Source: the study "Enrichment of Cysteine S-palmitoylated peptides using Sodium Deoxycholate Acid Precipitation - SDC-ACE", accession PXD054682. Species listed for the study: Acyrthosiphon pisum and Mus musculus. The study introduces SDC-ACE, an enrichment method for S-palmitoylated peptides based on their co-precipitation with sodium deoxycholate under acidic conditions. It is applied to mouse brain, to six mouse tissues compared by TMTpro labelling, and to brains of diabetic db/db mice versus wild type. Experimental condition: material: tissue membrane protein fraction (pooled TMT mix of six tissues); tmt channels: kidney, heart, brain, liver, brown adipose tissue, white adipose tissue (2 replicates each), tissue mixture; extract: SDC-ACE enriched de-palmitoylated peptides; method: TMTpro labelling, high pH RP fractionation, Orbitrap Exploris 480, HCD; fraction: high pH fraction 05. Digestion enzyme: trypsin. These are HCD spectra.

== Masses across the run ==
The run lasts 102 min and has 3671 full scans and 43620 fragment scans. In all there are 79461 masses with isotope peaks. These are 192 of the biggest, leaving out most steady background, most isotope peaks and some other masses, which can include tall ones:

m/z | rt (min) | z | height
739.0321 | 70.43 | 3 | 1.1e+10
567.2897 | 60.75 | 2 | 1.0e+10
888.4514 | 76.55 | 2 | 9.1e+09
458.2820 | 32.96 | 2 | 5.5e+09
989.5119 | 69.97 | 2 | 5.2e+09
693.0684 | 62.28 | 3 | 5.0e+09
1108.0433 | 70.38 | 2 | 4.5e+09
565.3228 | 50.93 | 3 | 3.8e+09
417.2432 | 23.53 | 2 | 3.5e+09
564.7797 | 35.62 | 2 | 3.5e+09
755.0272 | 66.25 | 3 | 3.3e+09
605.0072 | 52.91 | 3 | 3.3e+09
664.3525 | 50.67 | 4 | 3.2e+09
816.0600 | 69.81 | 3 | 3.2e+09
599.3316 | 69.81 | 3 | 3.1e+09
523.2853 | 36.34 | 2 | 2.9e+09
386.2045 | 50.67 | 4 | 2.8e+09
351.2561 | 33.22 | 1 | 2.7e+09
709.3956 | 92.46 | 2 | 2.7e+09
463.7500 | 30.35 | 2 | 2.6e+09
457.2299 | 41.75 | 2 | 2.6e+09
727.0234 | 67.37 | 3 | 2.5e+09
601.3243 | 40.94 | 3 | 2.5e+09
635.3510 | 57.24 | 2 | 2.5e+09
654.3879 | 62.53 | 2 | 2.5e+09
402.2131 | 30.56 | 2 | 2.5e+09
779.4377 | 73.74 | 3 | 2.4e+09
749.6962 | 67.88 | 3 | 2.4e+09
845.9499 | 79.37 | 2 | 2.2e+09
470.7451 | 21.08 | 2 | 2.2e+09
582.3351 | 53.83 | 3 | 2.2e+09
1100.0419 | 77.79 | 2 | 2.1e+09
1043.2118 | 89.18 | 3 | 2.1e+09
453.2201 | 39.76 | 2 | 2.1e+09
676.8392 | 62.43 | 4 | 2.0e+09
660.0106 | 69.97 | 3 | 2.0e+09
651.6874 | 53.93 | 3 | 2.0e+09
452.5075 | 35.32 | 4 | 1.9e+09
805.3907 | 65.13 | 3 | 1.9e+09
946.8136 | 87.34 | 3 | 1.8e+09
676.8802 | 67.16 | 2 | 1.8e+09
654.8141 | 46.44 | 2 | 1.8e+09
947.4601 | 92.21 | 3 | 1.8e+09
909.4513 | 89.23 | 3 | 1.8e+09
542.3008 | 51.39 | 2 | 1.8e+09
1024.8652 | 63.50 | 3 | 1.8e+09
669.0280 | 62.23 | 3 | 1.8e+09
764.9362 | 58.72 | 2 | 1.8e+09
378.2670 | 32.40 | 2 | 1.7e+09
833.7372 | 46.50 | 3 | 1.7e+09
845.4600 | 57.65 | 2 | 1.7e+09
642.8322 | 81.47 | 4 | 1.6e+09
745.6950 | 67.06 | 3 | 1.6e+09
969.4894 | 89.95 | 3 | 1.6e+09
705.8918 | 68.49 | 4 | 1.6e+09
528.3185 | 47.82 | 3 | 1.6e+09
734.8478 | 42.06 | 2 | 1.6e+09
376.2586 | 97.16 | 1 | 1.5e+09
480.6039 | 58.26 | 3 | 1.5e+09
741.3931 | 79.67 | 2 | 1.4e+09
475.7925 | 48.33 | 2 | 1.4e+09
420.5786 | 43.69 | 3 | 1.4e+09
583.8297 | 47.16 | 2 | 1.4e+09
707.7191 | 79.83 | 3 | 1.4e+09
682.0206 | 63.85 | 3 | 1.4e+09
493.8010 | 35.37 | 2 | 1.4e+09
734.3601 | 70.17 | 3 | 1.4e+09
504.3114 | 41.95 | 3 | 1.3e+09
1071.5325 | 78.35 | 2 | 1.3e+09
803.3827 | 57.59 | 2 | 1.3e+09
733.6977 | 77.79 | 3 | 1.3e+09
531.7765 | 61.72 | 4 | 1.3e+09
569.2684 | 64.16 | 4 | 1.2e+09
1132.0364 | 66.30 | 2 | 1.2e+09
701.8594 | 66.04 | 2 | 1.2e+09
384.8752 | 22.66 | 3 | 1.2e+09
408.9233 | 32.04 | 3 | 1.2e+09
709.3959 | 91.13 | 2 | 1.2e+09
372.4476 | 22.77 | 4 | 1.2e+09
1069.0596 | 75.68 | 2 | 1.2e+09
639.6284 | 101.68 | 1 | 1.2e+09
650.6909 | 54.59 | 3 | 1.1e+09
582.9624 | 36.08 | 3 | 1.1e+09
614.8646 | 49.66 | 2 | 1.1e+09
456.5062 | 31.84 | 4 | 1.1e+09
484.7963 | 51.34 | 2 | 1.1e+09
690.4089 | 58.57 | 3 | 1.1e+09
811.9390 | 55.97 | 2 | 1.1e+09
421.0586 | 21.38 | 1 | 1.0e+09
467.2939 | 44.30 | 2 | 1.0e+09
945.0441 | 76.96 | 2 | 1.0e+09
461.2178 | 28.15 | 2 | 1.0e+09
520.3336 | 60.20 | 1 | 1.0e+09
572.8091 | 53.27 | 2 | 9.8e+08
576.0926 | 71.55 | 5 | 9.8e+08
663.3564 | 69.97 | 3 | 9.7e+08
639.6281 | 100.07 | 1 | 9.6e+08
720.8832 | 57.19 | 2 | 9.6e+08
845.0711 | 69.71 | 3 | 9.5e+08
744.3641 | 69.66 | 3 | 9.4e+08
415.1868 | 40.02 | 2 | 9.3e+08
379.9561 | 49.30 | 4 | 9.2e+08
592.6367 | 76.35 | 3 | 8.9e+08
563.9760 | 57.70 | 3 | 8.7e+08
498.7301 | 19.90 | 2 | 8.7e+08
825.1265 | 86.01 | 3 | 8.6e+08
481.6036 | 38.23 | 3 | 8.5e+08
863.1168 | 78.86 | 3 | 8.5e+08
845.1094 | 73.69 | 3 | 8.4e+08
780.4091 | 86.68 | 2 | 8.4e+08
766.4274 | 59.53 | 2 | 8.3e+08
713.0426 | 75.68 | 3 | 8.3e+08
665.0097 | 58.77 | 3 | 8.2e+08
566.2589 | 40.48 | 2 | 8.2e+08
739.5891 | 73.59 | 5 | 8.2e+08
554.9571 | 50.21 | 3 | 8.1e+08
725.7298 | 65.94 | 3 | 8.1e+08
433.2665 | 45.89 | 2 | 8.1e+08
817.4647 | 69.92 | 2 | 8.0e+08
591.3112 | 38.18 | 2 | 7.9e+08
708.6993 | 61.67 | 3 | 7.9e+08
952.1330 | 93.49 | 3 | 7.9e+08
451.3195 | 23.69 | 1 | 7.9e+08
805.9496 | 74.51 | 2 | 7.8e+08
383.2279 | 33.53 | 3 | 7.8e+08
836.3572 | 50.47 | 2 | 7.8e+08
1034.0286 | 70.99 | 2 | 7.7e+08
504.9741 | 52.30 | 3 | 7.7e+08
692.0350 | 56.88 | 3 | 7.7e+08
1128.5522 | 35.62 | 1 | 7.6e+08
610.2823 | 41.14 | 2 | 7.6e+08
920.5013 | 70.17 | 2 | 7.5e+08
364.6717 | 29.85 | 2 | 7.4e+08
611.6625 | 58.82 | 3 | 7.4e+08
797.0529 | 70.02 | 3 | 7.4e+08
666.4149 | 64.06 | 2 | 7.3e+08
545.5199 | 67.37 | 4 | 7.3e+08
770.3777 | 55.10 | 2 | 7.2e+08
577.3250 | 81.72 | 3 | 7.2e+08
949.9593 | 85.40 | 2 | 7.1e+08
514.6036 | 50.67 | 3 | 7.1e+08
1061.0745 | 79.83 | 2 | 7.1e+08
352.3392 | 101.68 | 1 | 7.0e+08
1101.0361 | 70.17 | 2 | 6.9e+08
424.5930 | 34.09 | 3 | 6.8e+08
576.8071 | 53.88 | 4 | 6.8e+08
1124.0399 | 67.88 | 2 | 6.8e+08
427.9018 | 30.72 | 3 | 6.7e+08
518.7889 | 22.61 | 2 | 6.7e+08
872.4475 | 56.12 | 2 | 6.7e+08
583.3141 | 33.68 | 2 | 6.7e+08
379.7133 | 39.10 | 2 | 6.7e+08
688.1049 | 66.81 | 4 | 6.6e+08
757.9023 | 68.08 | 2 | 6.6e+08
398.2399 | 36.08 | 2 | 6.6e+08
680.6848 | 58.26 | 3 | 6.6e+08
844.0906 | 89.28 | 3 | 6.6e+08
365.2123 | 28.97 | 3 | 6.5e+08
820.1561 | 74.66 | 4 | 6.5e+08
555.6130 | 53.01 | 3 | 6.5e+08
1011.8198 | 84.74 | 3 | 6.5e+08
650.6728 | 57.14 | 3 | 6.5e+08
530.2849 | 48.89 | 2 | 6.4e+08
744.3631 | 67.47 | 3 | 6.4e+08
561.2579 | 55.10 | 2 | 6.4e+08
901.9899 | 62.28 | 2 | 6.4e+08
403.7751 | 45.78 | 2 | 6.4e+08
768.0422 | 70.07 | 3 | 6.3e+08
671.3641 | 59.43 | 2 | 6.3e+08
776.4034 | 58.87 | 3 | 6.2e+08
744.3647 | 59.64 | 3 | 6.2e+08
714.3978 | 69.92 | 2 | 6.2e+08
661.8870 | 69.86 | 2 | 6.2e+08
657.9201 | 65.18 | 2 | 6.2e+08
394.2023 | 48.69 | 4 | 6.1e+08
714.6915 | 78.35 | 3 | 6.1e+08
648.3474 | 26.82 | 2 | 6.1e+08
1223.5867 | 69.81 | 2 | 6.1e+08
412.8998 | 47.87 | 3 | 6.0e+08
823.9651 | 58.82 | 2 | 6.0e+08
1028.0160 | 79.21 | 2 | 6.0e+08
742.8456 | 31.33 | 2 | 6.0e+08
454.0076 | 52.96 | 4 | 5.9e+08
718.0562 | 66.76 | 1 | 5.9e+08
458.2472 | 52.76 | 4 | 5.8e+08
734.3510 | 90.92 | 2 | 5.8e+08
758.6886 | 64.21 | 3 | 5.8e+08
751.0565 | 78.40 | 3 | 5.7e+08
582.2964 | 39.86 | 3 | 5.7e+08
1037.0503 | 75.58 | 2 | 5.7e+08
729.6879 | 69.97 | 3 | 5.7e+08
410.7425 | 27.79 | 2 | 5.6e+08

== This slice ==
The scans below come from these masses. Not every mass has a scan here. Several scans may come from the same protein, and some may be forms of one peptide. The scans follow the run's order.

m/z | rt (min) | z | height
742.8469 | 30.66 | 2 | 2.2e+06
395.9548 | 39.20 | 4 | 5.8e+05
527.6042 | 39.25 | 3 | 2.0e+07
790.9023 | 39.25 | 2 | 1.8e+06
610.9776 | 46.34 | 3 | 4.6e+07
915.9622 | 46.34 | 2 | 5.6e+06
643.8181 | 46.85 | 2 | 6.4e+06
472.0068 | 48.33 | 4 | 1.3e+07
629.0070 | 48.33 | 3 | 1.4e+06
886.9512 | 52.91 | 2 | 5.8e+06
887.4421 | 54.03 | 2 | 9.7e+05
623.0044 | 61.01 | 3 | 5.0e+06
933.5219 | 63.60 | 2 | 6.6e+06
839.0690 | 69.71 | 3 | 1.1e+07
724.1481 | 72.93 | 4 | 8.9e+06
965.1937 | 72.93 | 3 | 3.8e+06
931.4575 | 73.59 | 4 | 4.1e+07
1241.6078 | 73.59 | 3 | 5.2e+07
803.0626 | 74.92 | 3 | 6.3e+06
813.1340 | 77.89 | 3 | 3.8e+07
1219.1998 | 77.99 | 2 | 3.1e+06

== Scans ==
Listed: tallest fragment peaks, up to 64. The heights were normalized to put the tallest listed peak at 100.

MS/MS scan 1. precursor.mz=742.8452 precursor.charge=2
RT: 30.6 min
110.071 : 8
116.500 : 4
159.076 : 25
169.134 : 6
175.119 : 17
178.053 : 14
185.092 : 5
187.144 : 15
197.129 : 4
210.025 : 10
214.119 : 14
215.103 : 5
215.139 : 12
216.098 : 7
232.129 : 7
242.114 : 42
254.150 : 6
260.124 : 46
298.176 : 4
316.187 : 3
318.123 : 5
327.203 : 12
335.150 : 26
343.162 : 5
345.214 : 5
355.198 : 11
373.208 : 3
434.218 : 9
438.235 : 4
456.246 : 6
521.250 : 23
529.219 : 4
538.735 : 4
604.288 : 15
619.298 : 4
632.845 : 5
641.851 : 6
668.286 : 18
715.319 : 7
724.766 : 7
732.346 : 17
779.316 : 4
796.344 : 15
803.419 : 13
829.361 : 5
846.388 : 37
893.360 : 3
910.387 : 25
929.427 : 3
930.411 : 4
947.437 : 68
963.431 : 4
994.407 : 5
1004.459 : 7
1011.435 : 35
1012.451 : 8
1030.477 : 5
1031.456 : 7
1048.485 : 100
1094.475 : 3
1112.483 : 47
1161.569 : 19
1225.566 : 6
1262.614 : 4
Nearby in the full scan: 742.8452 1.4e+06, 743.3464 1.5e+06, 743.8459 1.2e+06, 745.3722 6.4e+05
Candidate sequences:
  TGTLTTNQM(ox)SVC(cam)R (0.99)
Source protein: Sarcoplasmic/endoplasmic reticulum calcium ATPase 2 (Atp2a2, O55143) (or a close relative)
Fragment annotation:
  1048.485 y(9)-CH4SO
  947.437 y(8)-CH4SO
  1112.483 y(9)
  260.124 b(3)
  242.114 b(3)-H2O
  846.388 y(7)-CH4SO
  1011.435 y(8)
  335.150 y(2)
  159.076 b(2)
  910.387 y(7)
  521.250 y(4)
  1161.569 y(10)-CH4SO
  668.286 y(5)
  732.346 y(6)-CH4SO
  175.119 y(1)
  604.288 y(10)-H2O++
  187.144 internal-TL-CO
  796.344 y(6)
  215.139 internal-TL
  355.198 b(4)-H2O
  434.218 y(3)
  216.098 internal-TN
  232.129 a(3)
  1225.566 y(10)
  456.246 b(5)-H2O
  994.407 y(8)-NH3
  318.123 y(2)-NH3
  345.214 a(4)
  779.316 y(6)-NH3
  298.176 internal-TLT-H2O
  1262.614 y(11)-CH4SO
  197.129 internal-TL-H2O
  373.208 b(4)
  316.187 internal-TLT
  893.360 y(7)-NH3
  1094.475 y(9)-H2O

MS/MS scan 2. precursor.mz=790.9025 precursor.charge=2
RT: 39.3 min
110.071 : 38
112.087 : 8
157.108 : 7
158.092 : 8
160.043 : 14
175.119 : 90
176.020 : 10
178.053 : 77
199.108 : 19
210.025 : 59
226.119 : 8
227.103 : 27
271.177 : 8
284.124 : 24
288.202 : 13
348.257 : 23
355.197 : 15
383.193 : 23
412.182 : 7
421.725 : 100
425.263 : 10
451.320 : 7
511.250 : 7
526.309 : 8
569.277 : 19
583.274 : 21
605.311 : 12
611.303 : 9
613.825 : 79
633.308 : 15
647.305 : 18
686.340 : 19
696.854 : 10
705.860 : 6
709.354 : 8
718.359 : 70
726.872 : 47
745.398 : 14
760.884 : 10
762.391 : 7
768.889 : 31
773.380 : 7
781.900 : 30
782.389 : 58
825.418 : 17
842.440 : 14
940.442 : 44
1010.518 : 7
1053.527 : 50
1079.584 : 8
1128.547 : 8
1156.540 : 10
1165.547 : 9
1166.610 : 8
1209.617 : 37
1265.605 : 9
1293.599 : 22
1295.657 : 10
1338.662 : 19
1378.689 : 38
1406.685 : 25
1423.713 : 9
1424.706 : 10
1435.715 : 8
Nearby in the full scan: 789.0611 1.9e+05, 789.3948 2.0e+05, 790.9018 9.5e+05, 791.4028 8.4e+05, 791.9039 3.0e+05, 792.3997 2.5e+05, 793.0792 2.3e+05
Candidate sequences:
  GAPEGVIDRC(cam)THIR (0.99)
Source protein: Sarcoplasmic/endoplasmic reticulum calcium ATPase 2 (Atp2a2, O55143)
Fragment annotation:
  175.119 y(1)
  613.825 y(10)++
  718.359 y(12)-NH3++
  782.389 precursor-NH3++
  1053.527 y(8)-NH3
  726.872 y(12)++
  940.442 y(7)-NH3
  110.071 Imm-H
  1378.689 a(13)
  1209.617 y(10)-NH3
  781.900 precursor-H2O++
  227.103 internal-PE
  1406.685 b(13)
  284.124 internal-PEG
  383.193 internal-PEGV
  1293.599 b(12)
  199.108 internal-PE-CO
  1338.662 y(11)-NH3
  686.340 y(5)
  647.305 b(12)++
  825.418 y(6)-NH3
  842.440 y(6)
  288.202 y(2)
  605.311 y(10)-NH3++
  425.263 y(3)
  1156.540 b(11)
  611.303 internal-PEGVID
  1265.605 a(12)
  226.119 b(3)
  526.309 y(4)
  271.177 y(2)-NH3
  1128.547 a(11)
  158.092 y(1)-NH3
  1435.715 y(12)-NH3
  112.087 Imm-R-NH3
  762.391 y(13)++
  511.250 b(6)
  412.182 b(5)
  157.108 y(1)-H2O

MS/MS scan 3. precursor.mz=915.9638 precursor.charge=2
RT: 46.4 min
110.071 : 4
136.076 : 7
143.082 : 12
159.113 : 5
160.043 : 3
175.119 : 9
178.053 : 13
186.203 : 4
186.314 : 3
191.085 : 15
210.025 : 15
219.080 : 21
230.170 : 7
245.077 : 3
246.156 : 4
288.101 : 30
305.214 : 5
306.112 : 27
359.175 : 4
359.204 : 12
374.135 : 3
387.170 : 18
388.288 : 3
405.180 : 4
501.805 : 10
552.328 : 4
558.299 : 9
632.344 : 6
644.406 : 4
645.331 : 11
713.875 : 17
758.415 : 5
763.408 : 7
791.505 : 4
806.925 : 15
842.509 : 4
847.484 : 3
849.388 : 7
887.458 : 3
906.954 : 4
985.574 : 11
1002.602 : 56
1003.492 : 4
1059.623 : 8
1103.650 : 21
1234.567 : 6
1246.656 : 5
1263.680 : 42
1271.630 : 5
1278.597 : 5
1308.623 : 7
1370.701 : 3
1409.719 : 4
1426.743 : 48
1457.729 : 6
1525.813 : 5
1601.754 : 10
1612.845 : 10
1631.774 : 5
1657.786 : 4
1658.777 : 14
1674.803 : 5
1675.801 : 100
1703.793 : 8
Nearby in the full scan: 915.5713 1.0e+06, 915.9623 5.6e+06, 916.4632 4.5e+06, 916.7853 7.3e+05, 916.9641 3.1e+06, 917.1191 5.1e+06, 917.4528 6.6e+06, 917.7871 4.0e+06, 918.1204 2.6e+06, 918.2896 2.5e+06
Candidate sequences:
  SMSVYC(cam)TPNK(tmtpro)PSR (0.99)
Source protein: Sarcoplasmic/endoplasmic reticulum calcium ATPase 2 (Atp2a2, O55143)
Fragment annotation:
  1002.602 y(6)
  1426.743 y(9)
  1263.680 y(8)
  288.101 b(3)-H2O
  306.112 b(3)
  219.080 b(2)
  1103.650 y(7)
  387.170 b(4)-H2O
  713.875 y(9)++
  191.085 a(2)
  806.925 y(11)++
  359.204 y(3)
  985.574 y(6)-NH3
  1612.845 y(11)
  501.805 y(6)++
  175.119 y(1)
  763.408 y(10)++
  136.076 Imm-Y
  632.344 y(8)++
  1246.656 y(8)-NH3
  1525.813 y(10)
  305.214 tag ion
  906.954 precursor-H2O++
  405.180 b(4)
  1409.719 y(9)-NH3
  552.328 y(7)++
  644.406 internal-PNK(tmtpro)
  791.505 y(4)

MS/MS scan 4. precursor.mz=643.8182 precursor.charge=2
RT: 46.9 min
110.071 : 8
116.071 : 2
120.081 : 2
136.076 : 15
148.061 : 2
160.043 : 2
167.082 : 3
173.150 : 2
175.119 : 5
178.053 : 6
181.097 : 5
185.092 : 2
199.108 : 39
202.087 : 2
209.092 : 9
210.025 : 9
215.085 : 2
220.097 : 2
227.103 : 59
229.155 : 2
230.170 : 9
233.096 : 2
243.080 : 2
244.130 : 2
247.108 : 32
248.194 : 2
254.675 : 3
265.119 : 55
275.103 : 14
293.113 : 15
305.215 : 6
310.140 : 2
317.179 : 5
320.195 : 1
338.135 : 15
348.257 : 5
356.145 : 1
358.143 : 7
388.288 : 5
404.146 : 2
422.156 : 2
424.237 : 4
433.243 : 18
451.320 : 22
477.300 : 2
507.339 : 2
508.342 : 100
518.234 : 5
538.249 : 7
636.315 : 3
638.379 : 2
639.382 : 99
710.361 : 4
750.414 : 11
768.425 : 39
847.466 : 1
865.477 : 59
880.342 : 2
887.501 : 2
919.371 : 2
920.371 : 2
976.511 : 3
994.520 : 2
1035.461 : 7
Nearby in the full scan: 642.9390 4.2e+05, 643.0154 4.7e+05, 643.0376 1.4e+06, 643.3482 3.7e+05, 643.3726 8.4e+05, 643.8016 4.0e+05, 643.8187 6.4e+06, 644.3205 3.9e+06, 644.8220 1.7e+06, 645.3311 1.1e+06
Candidate sequences:
  EYEPEMGK(tmtpro) (0.99)
Source protein: Sarcoplasmic/endoplasmic reticulum calcium ATPase 2 (Atp2a2, O55143) (or a close relative)
Fragment annotation:
  508.342 y(2)
  639.382 y(3)
  227.103 internal-EP
  865.477 y(5)
  265.119 a(2)
  199.108 internal-EP-CO
  768.425 y(4)
  451.320 y(1)
  433.243 y(5)++
  338.135 internal-EPE-H2O
  293.113 b(2)
  136.076 Imm-Y
  275.103 b(2)-H2O
  750.414 y(4)-H2O
  209.092 internal-EP-H2O
  358.143 internal-PEM
  305.215 tag ion
  424.237 y(5)-H2O++
  976.511 y(6)-H2O
  404.146 b(3)-H2O
  422.156 b(3)
  994.520 y(6)
  847.466 y(5)-H2O
  356.145 internal-EPE

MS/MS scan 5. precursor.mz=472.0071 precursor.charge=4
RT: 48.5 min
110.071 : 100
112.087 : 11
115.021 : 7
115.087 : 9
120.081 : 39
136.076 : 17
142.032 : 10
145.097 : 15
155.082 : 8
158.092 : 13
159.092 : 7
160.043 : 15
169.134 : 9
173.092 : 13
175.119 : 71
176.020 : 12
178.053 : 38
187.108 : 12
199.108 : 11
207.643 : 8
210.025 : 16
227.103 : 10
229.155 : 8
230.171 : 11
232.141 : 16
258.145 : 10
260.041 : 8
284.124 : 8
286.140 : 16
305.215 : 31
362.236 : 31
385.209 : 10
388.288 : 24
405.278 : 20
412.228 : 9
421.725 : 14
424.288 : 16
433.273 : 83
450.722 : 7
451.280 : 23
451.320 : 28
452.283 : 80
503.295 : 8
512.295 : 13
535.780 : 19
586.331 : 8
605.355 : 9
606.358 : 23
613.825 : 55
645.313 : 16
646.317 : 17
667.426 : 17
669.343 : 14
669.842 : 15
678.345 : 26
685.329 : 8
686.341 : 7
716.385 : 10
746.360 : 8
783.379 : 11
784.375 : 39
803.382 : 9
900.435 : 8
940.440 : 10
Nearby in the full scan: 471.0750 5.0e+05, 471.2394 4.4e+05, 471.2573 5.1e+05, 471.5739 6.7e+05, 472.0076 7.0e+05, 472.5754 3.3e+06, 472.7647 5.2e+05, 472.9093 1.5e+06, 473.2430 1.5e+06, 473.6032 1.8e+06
Against scan 2, the neutral mass is about 304.21 Da heavier. Recurring here: that scan's y(1), y(5) and y(10)++. Moved by the same mass: scan 2's b(5) to 716.385.
Candidate sequences:
  (tmtpro)-GAPEGVIDRC(cam)THIR (0.99)
Source protein: Sarcoplasmic/endoplasmic reticulum calcium ATPase 2 (Atp2a2, O55143)
Fragment annotation:
  110.071 Imm-H
  433.273 b(2)
  175.119 y(1)
  613.825 y(10)++
  305.215 tag ion
  362.236 b(1)
  678.345 y(11)++
  405.278 a(2)
  535.780 y(8)++
  286.140 internal-EGV
  669.842 y(11)-H2O++ 13C
  669.343 y(11)-H2O++
  421.725 y(6)++
  158.092 y(1)-NH3
  112.087 Imm-R-NH3
  940.440 y(7)-NH3
  385.209 internal-GVID
  716.385 b(5)
  284.124 internal-PEG
  686.341 y(5)

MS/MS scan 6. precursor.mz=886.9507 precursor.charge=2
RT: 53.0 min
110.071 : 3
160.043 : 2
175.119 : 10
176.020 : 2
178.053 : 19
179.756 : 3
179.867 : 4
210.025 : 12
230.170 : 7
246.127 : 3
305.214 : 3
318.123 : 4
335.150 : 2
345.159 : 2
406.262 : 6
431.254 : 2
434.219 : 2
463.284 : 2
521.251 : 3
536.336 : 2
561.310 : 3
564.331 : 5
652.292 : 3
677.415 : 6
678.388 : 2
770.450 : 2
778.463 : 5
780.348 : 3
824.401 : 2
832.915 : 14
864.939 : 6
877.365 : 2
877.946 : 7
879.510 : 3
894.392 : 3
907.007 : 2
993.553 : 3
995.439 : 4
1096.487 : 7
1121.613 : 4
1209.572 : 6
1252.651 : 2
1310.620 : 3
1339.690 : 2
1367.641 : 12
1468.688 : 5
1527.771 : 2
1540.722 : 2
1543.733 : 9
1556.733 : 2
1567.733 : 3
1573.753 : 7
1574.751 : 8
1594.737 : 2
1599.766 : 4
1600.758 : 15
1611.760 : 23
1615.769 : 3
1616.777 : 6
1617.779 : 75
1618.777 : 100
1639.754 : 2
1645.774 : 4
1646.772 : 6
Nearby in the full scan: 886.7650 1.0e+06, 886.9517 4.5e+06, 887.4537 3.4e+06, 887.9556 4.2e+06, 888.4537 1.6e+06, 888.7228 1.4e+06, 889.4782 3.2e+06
Compared with scan 1, the neutral mass is about 288.21 Da heavier. Shared peaks include scan 1's y(1), y(2), y(3) and y(4).
Candidate sequences:
  (tmtpro)-TGTLTTNQMSVC(cam)R (0.99)
Source protein: Sarcoplasmic/endoplasmic reticulum calcium ATPase 2 (Atp2a2, O55143) (or a close relative)
Fragment annotation:
  1367.641 y(12)
  175.119 y(1)
  1096.487 y(9)
  877.946 precursor-H2O++
  406.262 b(1)
  677.415 b(4)
  1209.572 y(10)
  778.463 b(5)
  564.331 b(3)
  318.123 y(2)-NH3
  995.439 y(8)
  1121.613 b(8)
  305.214 tag ion
  894.392 y(7)
  879.510 b(6)
  993.553 b(7)
  1310.620 y(11)
  521.251 y(4)
  652.292 y(5)
  780.348 y(6)
  463.284 b(2)
  877.365 y(7)-NH3
  1339.690 b(10)
  335.150 y(2)
  1252.651 b(9)
  536.336 a(3)
  434.219 y(3)

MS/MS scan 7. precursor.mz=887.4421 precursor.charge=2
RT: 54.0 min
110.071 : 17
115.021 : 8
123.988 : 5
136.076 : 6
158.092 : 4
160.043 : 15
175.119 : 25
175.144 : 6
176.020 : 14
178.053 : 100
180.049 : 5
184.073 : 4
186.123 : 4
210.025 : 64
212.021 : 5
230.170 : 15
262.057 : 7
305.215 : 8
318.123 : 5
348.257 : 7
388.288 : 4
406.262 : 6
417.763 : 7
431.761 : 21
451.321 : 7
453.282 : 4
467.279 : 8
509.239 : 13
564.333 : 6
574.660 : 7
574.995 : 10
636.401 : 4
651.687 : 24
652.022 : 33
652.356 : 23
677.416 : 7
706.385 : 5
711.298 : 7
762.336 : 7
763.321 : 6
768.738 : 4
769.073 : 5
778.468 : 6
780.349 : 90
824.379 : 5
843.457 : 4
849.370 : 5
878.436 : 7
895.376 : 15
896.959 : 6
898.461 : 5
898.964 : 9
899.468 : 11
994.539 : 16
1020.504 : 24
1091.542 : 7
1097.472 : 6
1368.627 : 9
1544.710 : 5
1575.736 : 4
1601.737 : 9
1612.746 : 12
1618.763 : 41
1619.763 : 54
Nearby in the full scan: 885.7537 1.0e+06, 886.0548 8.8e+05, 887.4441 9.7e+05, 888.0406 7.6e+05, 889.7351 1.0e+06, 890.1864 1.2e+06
Against scan 6, this peptide measures about 0.98 Da heavier. Shared peaks include scan 6's b(1), b(3), b(4), b(5), y(1) and y(6). Moved by the same mass: that scan's b(7) to 994.539, y(7) to 895.376, y(9) to 1097.472, y(12) to 1368.627.
Candidate sequences:
  (tmtpro)-TGTLTTN(deam)QMSVC(cam)R (0.99)
Source protein: Sarcoplasmic/endoplasmic reticulum calcium ATPase 2 (Atp2a2, O55143) (or a close relative)
Fragment annotation:
  780.349 y(6)
  175.119 y(1)
  994.539 b(7)
  895.376 y(7)
  1368.627 y(12)
  305.215 tag ion
  878.436 precursor-H2O++
  677.416 b(4)
  762.336 y(6)-H2O
  778.468 b(5)
  763.321 y(6)-NH3
  564.333 b(3)
  406.262 b(1)
  1097.472 y(9)
  318.123 y(2)-NH3
  158.092 y(1)-NH3

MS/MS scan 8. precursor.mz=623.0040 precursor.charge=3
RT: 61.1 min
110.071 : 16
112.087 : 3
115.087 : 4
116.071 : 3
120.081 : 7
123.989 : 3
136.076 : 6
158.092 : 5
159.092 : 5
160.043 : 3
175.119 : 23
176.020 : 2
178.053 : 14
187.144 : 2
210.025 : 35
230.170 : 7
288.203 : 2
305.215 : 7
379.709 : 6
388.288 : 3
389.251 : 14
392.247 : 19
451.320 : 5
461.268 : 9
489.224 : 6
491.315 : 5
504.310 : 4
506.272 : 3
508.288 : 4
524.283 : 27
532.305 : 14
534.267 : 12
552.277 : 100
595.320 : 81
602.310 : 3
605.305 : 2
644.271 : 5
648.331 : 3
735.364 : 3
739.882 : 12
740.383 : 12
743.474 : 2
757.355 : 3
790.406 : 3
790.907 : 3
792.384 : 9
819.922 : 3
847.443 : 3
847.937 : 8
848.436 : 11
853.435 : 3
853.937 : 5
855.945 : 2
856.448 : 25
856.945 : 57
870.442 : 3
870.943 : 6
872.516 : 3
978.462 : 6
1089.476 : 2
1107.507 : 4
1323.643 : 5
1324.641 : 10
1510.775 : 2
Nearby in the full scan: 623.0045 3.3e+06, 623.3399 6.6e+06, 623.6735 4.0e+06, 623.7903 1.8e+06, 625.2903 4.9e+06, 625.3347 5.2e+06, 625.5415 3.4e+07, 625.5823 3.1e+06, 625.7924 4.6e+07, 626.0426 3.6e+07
Candidate sequences:
  (tmtpro)-SVIREWGSGSDTLR (0.99)
Source protein: Sarcoplasmic/endoplasmic reticulum calcium ATPase 2 (Atp2a2, O55143)
Fragment annotation:
  175.119 y(1)
  392.247 b(1)
  389.251 y(3)
  740.383 b(11)++ 13C
  739.882 b(11)++
  792.384 y(8)
  305.215 tag ion
  978.462 y(9)
  491.315 b(2)
  158.092 y(1)-NH3
  159.092 Imm-W
  1107.507 y(10)
  112.087 Imm-R-NH3
  872.516 b(5)-NH3
  790.907 b(12)++ 13C
  735.364 y(7)
  648.331 y(6)
  790.406 b(12)++
  743.474 b(4)-NH3
  288.203 y(2)

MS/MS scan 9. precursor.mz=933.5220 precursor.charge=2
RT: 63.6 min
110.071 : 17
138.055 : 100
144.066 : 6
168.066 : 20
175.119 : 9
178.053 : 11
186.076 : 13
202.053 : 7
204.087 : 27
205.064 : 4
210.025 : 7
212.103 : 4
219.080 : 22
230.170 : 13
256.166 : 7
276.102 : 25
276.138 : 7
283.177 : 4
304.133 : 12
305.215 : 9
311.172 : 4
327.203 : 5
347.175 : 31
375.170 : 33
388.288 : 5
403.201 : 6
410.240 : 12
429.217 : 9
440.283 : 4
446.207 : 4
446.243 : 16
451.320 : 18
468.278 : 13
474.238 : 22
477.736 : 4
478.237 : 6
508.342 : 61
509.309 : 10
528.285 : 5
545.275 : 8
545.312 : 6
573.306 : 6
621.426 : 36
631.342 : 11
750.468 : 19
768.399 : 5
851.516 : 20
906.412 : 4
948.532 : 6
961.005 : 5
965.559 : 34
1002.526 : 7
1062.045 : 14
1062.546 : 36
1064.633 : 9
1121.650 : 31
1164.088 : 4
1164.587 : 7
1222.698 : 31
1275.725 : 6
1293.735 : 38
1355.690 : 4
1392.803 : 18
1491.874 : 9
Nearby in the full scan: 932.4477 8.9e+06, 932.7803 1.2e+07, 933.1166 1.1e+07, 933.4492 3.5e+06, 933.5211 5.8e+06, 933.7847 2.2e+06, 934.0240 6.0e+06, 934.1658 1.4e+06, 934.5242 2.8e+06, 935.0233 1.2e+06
Candidate sequences:
  AM(ox)GVVVATGVNTEIGK(tmtpro) (0.99)
Source protein: Sarcoplasmic/endoplasmic reticulum calcium ATPase 2 (Atp2a2, O55143)
Fragment annotation:
  508.342 y(2)
  1293.735 y(10)
  621.426 y(3)
  965.559 y(6)
  375.170 b(4)
  1222.698 y(9)
  1121.650 y(8)
  347.175 a(4)
  276.102 b(3)
  219.080 b(2)
  474.238 b(5)
  851.516 y(5)
  750.468 y(4)
  1392.803 y(11)
  451.320 y(1)
  446.243 a(5)
  304.133 internal-M(ox)GV
  410.240 b(5)-CH4SO
  509.309 b(6)-CH4SO
  305.215 tag ion
  1064.633 y(7)
  1491.874 y(12)
  256.166 internal-GVV
  403.201 internal-M(ox)GVV
  1275.725 y(10)-H2O
  545.312 a(6)
  948.532 y(6)-NH3
  573.306 b(6)
  311.172 b(4)-CH4SO
  212.103 b(3)-CH4SO
  205.064 internal-M(ox)G

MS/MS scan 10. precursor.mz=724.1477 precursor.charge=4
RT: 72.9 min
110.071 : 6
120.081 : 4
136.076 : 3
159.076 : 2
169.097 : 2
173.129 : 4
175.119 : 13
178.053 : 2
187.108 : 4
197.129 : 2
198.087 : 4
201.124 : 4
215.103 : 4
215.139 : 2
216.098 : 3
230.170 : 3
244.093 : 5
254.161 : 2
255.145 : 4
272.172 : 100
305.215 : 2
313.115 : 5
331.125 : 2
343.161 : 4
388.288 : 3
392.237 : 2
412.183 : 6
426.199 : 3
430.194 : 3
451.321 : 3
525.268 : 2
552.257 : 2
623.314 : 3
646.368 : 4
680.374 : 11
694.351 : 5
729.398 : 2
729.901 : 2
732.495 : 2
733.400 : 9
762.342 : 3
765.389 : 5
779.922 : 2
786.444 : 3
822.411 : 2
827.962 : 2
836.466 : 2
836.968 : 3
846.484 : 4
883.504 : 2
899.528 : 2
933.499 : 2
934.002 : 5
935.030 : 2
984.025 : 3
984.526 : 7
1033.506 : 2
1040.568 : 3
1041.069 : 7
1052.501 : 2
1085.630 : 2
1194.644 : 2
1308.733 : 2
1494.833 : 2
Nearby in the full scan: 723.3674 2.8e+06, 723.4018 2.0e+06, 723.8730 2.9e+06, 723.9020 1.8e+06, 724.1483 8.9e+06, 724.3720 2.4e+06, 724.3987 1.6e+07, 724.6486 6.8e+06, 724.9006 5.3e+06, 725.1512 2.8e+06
Candidate sequences:
  VDQSILTGESVSVIK(tmtpro)HTDPVPDPR (0.90)
Source protein: Sarcoplasmic/endoplasmic reticulum calcium ATPase 2 (Atp2a2, O55143) (or a close relative)
Fragment annotation:
  272.172 y(2)
  175.119 y(1)
  680.374 y(6)
  1041.069 y(16)++ 13C
  110.071 Imm-H
  412.183 b(4)-H2O
  313.115 internal-DQS-H2O
  244.093 internal-DQ
  173.129 internal-SI-CO
  215.103 b(2)
  255.145 y(2)-NH3
  187.108 a(2)
  198.087 internal-QS-H2O
  201.124 internal-SI
  343.161 b(3)
  1040.568 y(16)++
  216.098 internal-QS
  430.194 b(4)
  786.444 internal-K(tmtpro)HTD
  215.139 internal-LT
  305.215 tag ion
  331.125 internal-DQS
  732.495 internal-SVIK(tmtpro)
  197.129 internal-PV
  254.161 y(2)-H2O
  525.268 b(5)-H2O
  159.076 internal-TG
  1033.506 y(9)
  836.466 b(21)+++

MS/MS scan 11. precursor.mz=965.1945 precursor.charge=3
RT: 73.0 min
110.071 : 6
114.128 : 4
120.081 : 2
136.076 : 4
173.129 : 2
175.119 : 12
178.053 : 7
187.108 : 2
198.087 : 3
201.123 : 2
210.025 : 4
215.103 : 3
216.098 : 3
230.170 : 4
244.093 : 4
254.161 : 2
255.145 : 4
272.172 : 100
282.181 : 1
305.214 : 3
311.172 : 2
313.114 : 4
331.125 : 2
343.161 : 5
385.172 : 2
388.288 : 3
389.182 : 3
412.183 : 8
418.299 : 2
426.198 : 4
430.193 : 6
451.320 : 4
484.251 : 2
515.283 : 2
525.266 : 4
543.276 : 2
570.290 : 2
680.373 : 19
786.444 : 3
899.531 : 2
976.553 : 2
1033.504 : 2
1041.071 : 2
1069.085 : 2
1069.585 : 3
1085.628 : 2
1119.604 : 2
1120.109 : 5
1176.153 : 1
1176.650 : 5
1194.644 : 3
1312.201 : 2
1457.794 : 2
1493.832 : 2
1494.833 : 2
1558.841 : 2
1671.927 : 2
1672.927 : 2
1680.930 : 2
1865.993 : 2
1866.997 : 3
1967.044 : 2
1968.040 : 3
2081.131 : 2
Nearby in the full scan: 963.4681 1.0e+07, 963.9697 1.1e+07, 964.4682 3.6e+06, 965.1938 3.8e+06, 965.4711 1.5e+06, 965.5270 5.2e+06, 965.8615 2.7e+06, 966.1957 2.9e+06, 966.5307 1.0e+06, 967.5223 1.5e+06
The same neutral mass as scan 10, in a different charge state and at about the same time. Shared peaks include scan 10's b(2), b(3), b(4), y(1), y(2), y(6) and y(9).
Candidate sequences:
  VDQSILTGESVSVIK(tmtpro)HTDPVPDPR (0.90)
Source protein: Sarcoplasmic/endoplasmic reticulum calcium ATPase 2 (Atp2a2, O55143) (or a close relative)
Fragment annotation:
  272.172 y(2)
  680.373 y(6)
  175.119 y(1)
  412.183 b(4)-H2O
  430.193 b(4)
  110.071 Imm-H
  343.161 b(3)
  313.114 internal-DQS-H2O
  244.093 internal-DQ
  255.145 y(2)-NH3
  525.266 b(5)-H2O
  198.087 internal-QS-H2O
  305.214 tag ion
  1069.585 y(17)++ 13C
  215.103 b(2)
  216.098 internal-QS
  786.444 internal-K(tmtpro)HTD
  515.283 a(5)
  1033.504 y(9)
  201.123 internal-SI
  173.129 internal-SI-CO
  331.125 internal-DQS
  543.276 b(5)
  1119.604 y(18)++
  254.161 y(2)-H2O
  187.108 a(2)
  484.251 y(4)
  1069.085 y(17)++
  1176.153 y(19)++

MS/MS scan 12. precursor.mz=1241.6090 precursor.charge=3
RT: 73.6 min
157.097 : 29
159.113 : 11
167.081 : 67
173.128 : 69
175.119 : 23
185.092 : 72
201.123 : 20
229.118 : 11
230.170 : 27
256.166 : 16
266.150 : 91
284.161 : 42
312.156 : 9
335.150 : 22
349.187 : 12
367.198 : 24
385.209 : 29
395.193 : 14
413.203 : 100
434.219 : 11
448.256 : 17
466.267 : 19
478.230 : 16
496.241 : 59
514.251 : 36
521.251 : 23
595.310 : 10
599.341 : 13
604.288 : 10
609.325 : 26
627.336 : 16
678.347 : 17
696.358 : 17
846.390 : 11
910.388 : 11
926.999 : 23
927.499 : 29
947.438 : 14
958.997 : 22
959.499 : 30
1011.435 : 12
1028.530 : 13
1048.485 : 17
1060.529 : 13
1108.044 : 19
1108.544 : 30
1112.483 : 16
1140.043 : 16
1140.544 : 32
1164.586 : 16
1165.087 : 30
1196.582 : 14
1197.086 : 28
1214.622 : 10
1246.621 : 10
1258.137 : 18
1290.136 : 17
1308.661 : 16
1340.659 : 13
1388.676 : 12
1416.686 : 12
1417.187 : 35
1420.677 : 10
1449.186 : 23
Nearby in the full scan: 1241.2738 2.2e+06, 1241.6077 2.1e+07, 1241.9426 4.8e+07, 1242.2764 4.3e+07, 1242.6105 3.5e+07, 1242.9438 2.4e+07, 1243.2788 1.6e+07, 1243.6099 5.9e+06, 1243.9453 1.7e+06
Against scan 1, this peptide measures about 2238.13 Da heavier. Shared peaks include that scan's y(1), y(2), y(3), y(4), y(7), y(8) and y(9).
Candidate sequences:
  SLPSVETLGC(cam)TSVIC(cam)SDK(tmtpro)TGTLTTNQM(ox)SVC(cam)R (0.90)
Source protein: Sarcoplasmic/endoplasmic reticulum calcium ATPase 2 (Atp2a2, O55143) (or a close relative)
Fragment annotation:
  413.203 internal-PSVE
  266.150 internal-PSV-H2O
  173.128 a(2)
  284.161 internal-PSV
  514.251 internal-PSVET
  1140.544 y(17)++ 13C
  1108.544 y(17)-CH4SO++ 13C
  959.499 y(14)++ 13C
  1165.087 y(18)-CH4SO++ 13C
  927.499 y(14)-CH4SO++ 13C
  385.209 b(4)
  1197.086 y(18)++ 13C
  367.198 b(4)-H2O
  175.119 y(1)
  521.251 y(4)
  926.999 y(14)-CH4SO++
  958.997 y(14)++
  335.150 y(2)
  201.123 b(2)
  1108.044 y(17)-CH4SO++
  466.267 b(5)-H2O
  696.358 b(7)-H2O
  1048.485 y(9)-CH4SO
  1140.043 y(17)++
  1164.586 y(18)-CH4SO++
  627.336 internal-PSVETL
  1112.483 y(9)
  947.438 y(8)-CH4SO
  1196.582 y(18)++
  1011.435 y(8)
  846.390 y(7)-CH4SO
  910.388 y(7)
  434.219 y(3)
  604.288 y(10)-H2O++
  595.310 b(6)-H2O
  1420.677 y(13)-CH4SO

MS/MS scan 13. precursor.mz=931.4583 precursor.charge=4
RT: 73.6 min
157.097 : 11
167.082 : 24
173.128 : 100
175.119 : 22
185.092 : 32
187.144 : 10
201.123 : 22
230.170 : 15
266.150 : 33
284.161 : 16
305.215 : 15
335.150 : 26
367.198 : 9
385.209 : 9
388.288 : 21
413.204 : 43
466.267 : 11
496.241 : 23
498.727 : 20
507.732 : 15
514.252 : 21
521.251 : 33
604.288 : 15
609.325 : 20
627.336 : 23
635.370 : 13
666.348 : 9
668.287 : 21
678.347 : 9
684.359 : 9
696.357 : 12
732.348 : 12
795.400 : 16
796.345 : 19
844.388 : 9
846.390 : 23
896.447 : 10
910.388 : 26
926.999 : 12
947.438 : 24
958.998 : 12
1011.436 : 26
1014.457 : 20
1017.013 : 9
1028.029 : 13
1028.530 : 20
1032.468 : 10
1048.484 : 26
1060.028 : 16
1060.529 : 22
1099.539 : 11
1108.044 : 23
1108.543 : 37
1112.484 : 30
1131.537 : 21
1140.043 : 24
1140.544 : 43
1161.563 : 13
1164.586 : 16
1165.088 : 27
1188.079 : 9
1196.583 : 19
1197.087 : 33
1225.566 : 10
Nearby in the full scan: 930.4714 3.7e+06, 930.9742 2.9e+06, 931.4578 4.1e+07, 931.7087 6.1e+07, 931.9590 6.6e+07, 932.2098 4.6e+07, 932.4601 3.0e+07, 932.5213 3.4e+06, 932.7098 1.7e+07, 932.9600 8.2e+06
The same neutral mass as scan 12, at another charge and at about the same time. The peaks in common include scan 12's y(2), y(4), y(7), y(8), y(9), y(14)++, y(17)++ and y(18)++.
Candidate sequences:
  SLPSVETLGC(cam)TSVIC(cam)SDK(tmtpro)TGTLTTNQM(ox)SVC(cam)R (0.99)
Source protein: Sarcoplasmic/endoplasmic reticulum calcium ATPase 2 (Atp2a2, O55143) (or a close relative)
Fragment annotation:
  173.128 a(2)
  413.204 internal-PSVE
  1140.544 y(17)++ 13C
  1108.543 y(17)-CH4SO++ 13C
  1197.087 y(18)++ 13C
  521.251 y(4)
  266.150 internal-PSV-H2O
  1112.484 y(9)
  1165.088 y(18)-CH4SO++ 13C
  910.388 y(7)
  335.150 y(2)
  1048.484 y(9)-CH4SO
  1011.436 y(8)
  1140.043 y(17)++
  947.438 y(8)-CH4SO
  627.336 internal-PSVETL
  846.390 y(7)-CH4SO
  1108.044 y(17)-CH4SO++
  175.119 y(1)
  1060.529 y(16)++ 13C
  201.123 b(2)
  1131.537 y(17)-NH3++
  668.287 y(5)
  514.252 internal-PSVET
  1028.530 y(16)-CH4SO++ 13C
  1196.583 y(18)++
  796.345 y(6)
  284.161 internal-PSV
  1164.586 y(18)-CH4SO++
  1060.028 y(16)++
  795.400 internal-C(cam)SDK(tmtpro)
  604.288 y(10)-H2O++
  305.215 tag ion
  1161.563 y(10)-CH4SO
  635.370 internal-SDK(tmtpro)
  1028.029 y(16)-CH4SO++
  732.348 y(6)-CH4SO
  696.357 b(7)-H2O
  958.998 y(14)++
  926.999 y(14)-CH4SO++
  466.267 b(5)-H2O
  1225.566 y(10)
  385.209 b(4)
  367.198 b(4)-H2O
  1188.079 y(18)-NH3++

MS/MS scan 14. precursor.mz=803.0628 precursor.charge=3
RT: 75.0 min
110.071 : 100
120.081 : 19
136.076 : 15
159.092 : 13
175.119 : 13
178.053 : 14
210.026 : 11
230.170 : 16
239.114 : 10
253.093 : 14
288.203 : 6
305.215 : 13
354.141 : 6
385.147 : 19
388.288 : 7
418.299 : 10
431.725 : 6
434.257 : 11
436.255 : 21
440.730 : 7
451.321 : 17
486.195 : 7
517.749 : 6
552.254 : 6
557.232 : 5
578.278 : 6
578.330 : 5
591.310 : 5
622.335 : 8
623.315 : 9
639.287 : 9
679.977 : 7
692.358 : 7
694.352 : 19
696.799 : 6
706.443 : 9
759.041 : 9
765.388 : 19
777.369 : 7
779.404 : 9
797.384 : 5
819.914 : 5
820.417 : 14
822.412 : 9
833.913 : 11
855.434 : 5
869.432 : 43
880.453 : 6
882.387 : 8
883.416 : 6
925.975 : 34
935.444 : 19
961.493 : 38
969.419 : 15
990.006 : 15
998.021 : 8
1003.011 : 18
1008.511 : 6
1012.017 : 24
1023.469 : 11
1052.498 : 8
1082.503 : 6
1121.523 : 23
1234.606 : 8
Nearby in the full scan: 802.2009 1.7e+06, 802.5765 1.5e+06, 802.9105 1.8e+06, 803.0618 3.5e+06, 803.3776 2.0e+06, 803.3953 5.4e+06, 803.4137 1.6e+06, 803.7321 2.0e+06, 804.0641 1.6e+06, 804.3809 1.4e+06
Candidate sequences:
  (tmtpro)-EWGSGSDTLRC(cam)LALATHDN (0.80)
  none of these (0.20)
Source protein: Sarcoplasmic/endoplasmic reticulum calcium ATPase 2 (Atp2a2, O55143), if the peptide is right
Fragment annotation:
  110.071 Imm-H
  869.432 b(13)++
  961.493 b(15)++
  925.975 b(14)++
  1012.017 b(16)++
  385.147 y(3)
  1003.011 b(16)-H2O++
  253.093 internal-HD
  159.092 Imm-W
  305.215 tag ion
  833.913 b(12)++
  1023.469 b(7)
  434.257 b(1)
  239.114 internal-TH
  486.195 y(4)
  777.369 b(11)++
  354.141 internal-THD
  797.384 precursor-NH3+++
  557.232 y(5)

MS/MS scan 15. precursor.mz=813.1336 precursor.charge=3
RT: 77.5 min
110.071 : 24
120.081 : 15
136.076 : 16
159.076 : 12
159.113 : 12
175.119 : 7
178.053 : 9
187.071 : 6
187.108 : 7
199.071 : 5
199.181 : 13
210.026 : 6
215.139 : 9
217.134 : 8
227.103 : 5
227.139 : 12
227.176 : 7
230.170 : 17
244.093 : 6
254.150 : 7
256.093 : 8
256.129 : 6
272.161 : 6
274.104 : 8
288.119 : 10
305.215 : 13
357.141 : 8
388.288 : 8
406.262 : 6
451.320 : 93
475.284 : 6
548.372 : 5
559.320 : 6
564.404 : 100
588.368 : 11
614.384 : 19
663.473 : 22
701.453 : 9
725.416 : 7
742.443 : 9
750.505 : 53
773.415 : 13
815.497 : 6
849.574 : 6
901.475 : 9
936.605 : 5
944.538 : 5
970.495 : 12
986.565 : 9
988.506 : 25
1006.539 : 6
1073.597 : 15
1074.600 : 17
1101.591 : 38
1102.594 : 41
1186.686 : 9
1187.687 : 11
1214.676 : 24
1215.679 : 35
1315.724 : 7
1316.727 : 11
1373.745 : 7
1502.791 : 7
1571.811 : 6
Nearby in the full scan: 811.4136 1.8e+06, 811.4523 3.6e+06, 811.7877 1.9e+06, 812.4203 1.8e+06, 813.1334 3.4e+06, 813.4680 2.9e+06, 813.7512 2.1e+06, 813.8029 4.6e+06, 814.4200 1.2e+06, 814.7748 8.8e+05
Candidate sequences:
  STTLRVDQSILTGESVSVIK(tmtpro) (0.99)
Source protein: Sarcoplasmic/endoplasmic reticulum calcium ATPase 2 (Atp2a2, O55143) (or a close relative)
Fragment annotation:
  564.404 y(2)
  451.320 y(1)
  750.505 y(4)
  1102.594 b(10) 13C
  1101.591 b(10)
  1215.679 b(11) 13C
  988.506 b(9)
  1214.676 b(11)
  663.473 y(3)
  1074.600 a(10) 13C
  1073.597 a(10)
  773.415 b(7)
  199.181 internal-IL-CO
  305.215 tag ion
  159.076 internal-TG
  970.495 b(9)-H2O
  159.113 internal-SV-CO
  1187.687 a(11) 13C
  1316.727 b(12) 13C
  288.119 internal-TGE
  215.139 internal-TL
  1186.686 a(11)
  901.475 b(8)
  256.093 internal-GES-H2O
  274.104 internal-GES
  187.108 internal-SV
  227.176 internal-IL
  1315.724 b(12)
  254.150 internal-LTG-H2O
  849.574 y(5)
  187.071 internal-GE
  244.093 internal-DQ
  272.161 internal-LTG
  559.320 b(5)
  936.605 y(6)

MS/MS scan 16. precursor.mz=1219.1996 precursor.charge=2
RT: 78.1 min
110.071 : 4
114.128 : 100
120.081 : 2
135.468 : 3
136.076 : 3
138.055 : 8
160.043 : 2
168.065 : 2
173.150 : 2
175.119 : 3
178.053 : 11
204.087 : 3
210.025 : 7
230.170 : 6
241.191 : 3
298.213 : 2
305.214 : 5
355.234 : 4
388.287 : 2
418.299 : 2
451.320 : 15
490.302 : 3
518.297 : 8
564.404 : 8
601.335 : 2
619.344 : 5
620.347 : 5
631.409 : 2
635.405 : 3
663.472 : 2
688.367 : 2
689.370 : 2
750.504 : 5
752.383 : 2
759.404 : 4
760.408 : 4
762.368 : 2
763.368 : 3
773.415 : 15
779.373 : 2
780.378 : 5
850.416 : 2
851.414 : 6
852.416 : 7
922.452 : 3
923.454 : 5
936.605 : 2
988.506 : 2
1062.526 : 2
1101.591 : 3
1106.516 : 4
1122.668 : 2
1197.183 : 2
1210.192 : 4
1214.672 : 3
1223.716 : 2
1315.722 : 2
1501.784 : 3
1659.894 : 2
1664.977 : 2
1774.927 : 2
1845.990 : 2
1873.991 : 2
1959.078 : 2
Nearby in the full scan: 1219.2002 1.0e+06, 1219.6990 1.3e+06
Same neutral mass as scan 15, at another charge. Shared peaks include that scan's b(10), b(11), b(12), y(1), y(2), y(3), y(4) and y(6).
Candidate sequences:
  STTLRVDQSILTGESVSVIK(tmtpro) (0.99)
Source protein: Sarcoplasmic/endoplasmic reticulum calcium ATPase 2 (Atp2a2, O55143) (or a close relative)
Fragment annotation:
  773.415 b(7)
  451.320 y(1)
  564.404 y(2)
  750.504 y(4)
  305.214 tag ion
  1210.192 precursor-H2O++
  1214.672 b(11)
  1501.784 b(14)
  1101.591 b(10)
  1122.668 y(8)
  936.605 y(6)
  1845.990 a(18)
  1223.716 y(9)
  1664.977 y(13)
  1315.722 b(12)
  663.472 y(3)
  988.506 b(9)
  1774.927 b(17)
  1873.991 b(18)

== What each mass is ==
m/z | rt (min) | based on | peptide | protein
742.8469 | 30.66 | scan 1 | TGTLTTNQM(ox)SVC(cam)R | Atp2a2 (or a close relative)
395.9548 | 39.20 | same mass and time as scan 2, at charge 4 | GAPEGVIDRC(cam)THIR | Atp2a2
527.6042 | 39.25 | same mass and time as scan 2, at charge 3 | GAPEGVIDRC(cam)THIR | Atp2a2
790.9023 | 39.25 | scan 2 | GAPEGVIDRC(cam)THIR | Atp2a2
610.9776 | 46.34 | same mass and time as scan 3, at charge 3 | SMSVYC(cam)TPNK(tmtpro)PSR | Atp2a2
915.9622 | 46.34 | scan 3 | SMSVYC(cam)TPNK(tmtpro)PSR | Atp2a2
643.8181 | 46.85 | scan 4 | EYEPEMGK(tmtpro) | Atp2a2 (or a close relative)
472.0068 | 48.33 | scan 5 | (tmtpro)-GAPEGVIDRC(cam)THIR | Atp2a2
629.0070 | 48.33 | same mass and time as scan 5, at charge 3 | (tmtpro)-GAPEGVIDRC(cam)THIR | Atp2a2
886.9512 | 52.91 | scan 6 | (tmtpro)-TGTLTTNQMSVC(cam)R | Atp2a2 (or a close relative)
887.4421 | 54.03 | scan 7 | (tmtpro)-TGTLTTN(deam)QMSVC(cam)R | Atp2a2 (or a close relative)
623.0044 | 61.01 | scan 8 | (tmtpro)-SVIREWGSGSDTLR | Atp2a2
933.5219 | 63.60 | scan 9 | AM(ox)GVVVATGVNTEIGK(tmtpro) | Atp2a2
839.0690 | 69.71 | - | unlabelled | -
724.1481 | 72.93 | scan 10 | VDQSILTGESVSVIK(tmtpro)HTDPVPDPR | Atp2a2 (or a close relative)
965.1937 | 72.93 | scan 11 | VDQSILTGESVSVIK(tmtpro)HTDPVPDPR | Atp2a2 (or a close relative)
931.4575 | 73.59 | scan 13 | SLPSVETLGC(cam)TSVIC(cam)SDK(tmtpro)TGTLTTNQM(ox)SVC(cam)R | Atp2a2 (or a close relative)
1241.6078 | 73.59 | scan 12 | SLPSVETLGC(cam)TSVIC(cam)SDK(tmtpro)TGTLTTNQM(ox)SVC(cam)R | Atp2a2 (or a close relative)
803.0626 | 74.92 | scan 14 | (tmtpro)-EWGSGSDTLRC(cam)LALATHDN (uncertain) | Atp2a2, if the peptide is right
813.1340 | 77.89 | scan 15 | STTLRVDQSILTGESVSVIK(tmtpro) | Atp2a2 (or a close relative)
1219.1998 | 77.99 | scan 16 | STTLRVDQSILTGESVSVIK(tmtpro) | Atp2a2 (or a close relative)

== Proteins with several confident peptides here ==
- Scans 1, 2, 3, 4, 5, 6, 7, 8, 9, 10, 11, 12, 13, 15 and 16: 9 peptides of Sarcoplasmic/endoplasmic reticulum calcium ATPase 2 (Atp2a2, O55143). These scans cover residues 121-128, 170-198, 219-234, 335-365, 493-505, 515-528 and 546-559 of its 1044 residues. 5 of the peptides could also come from a close relative. Scan 14 may belong here too.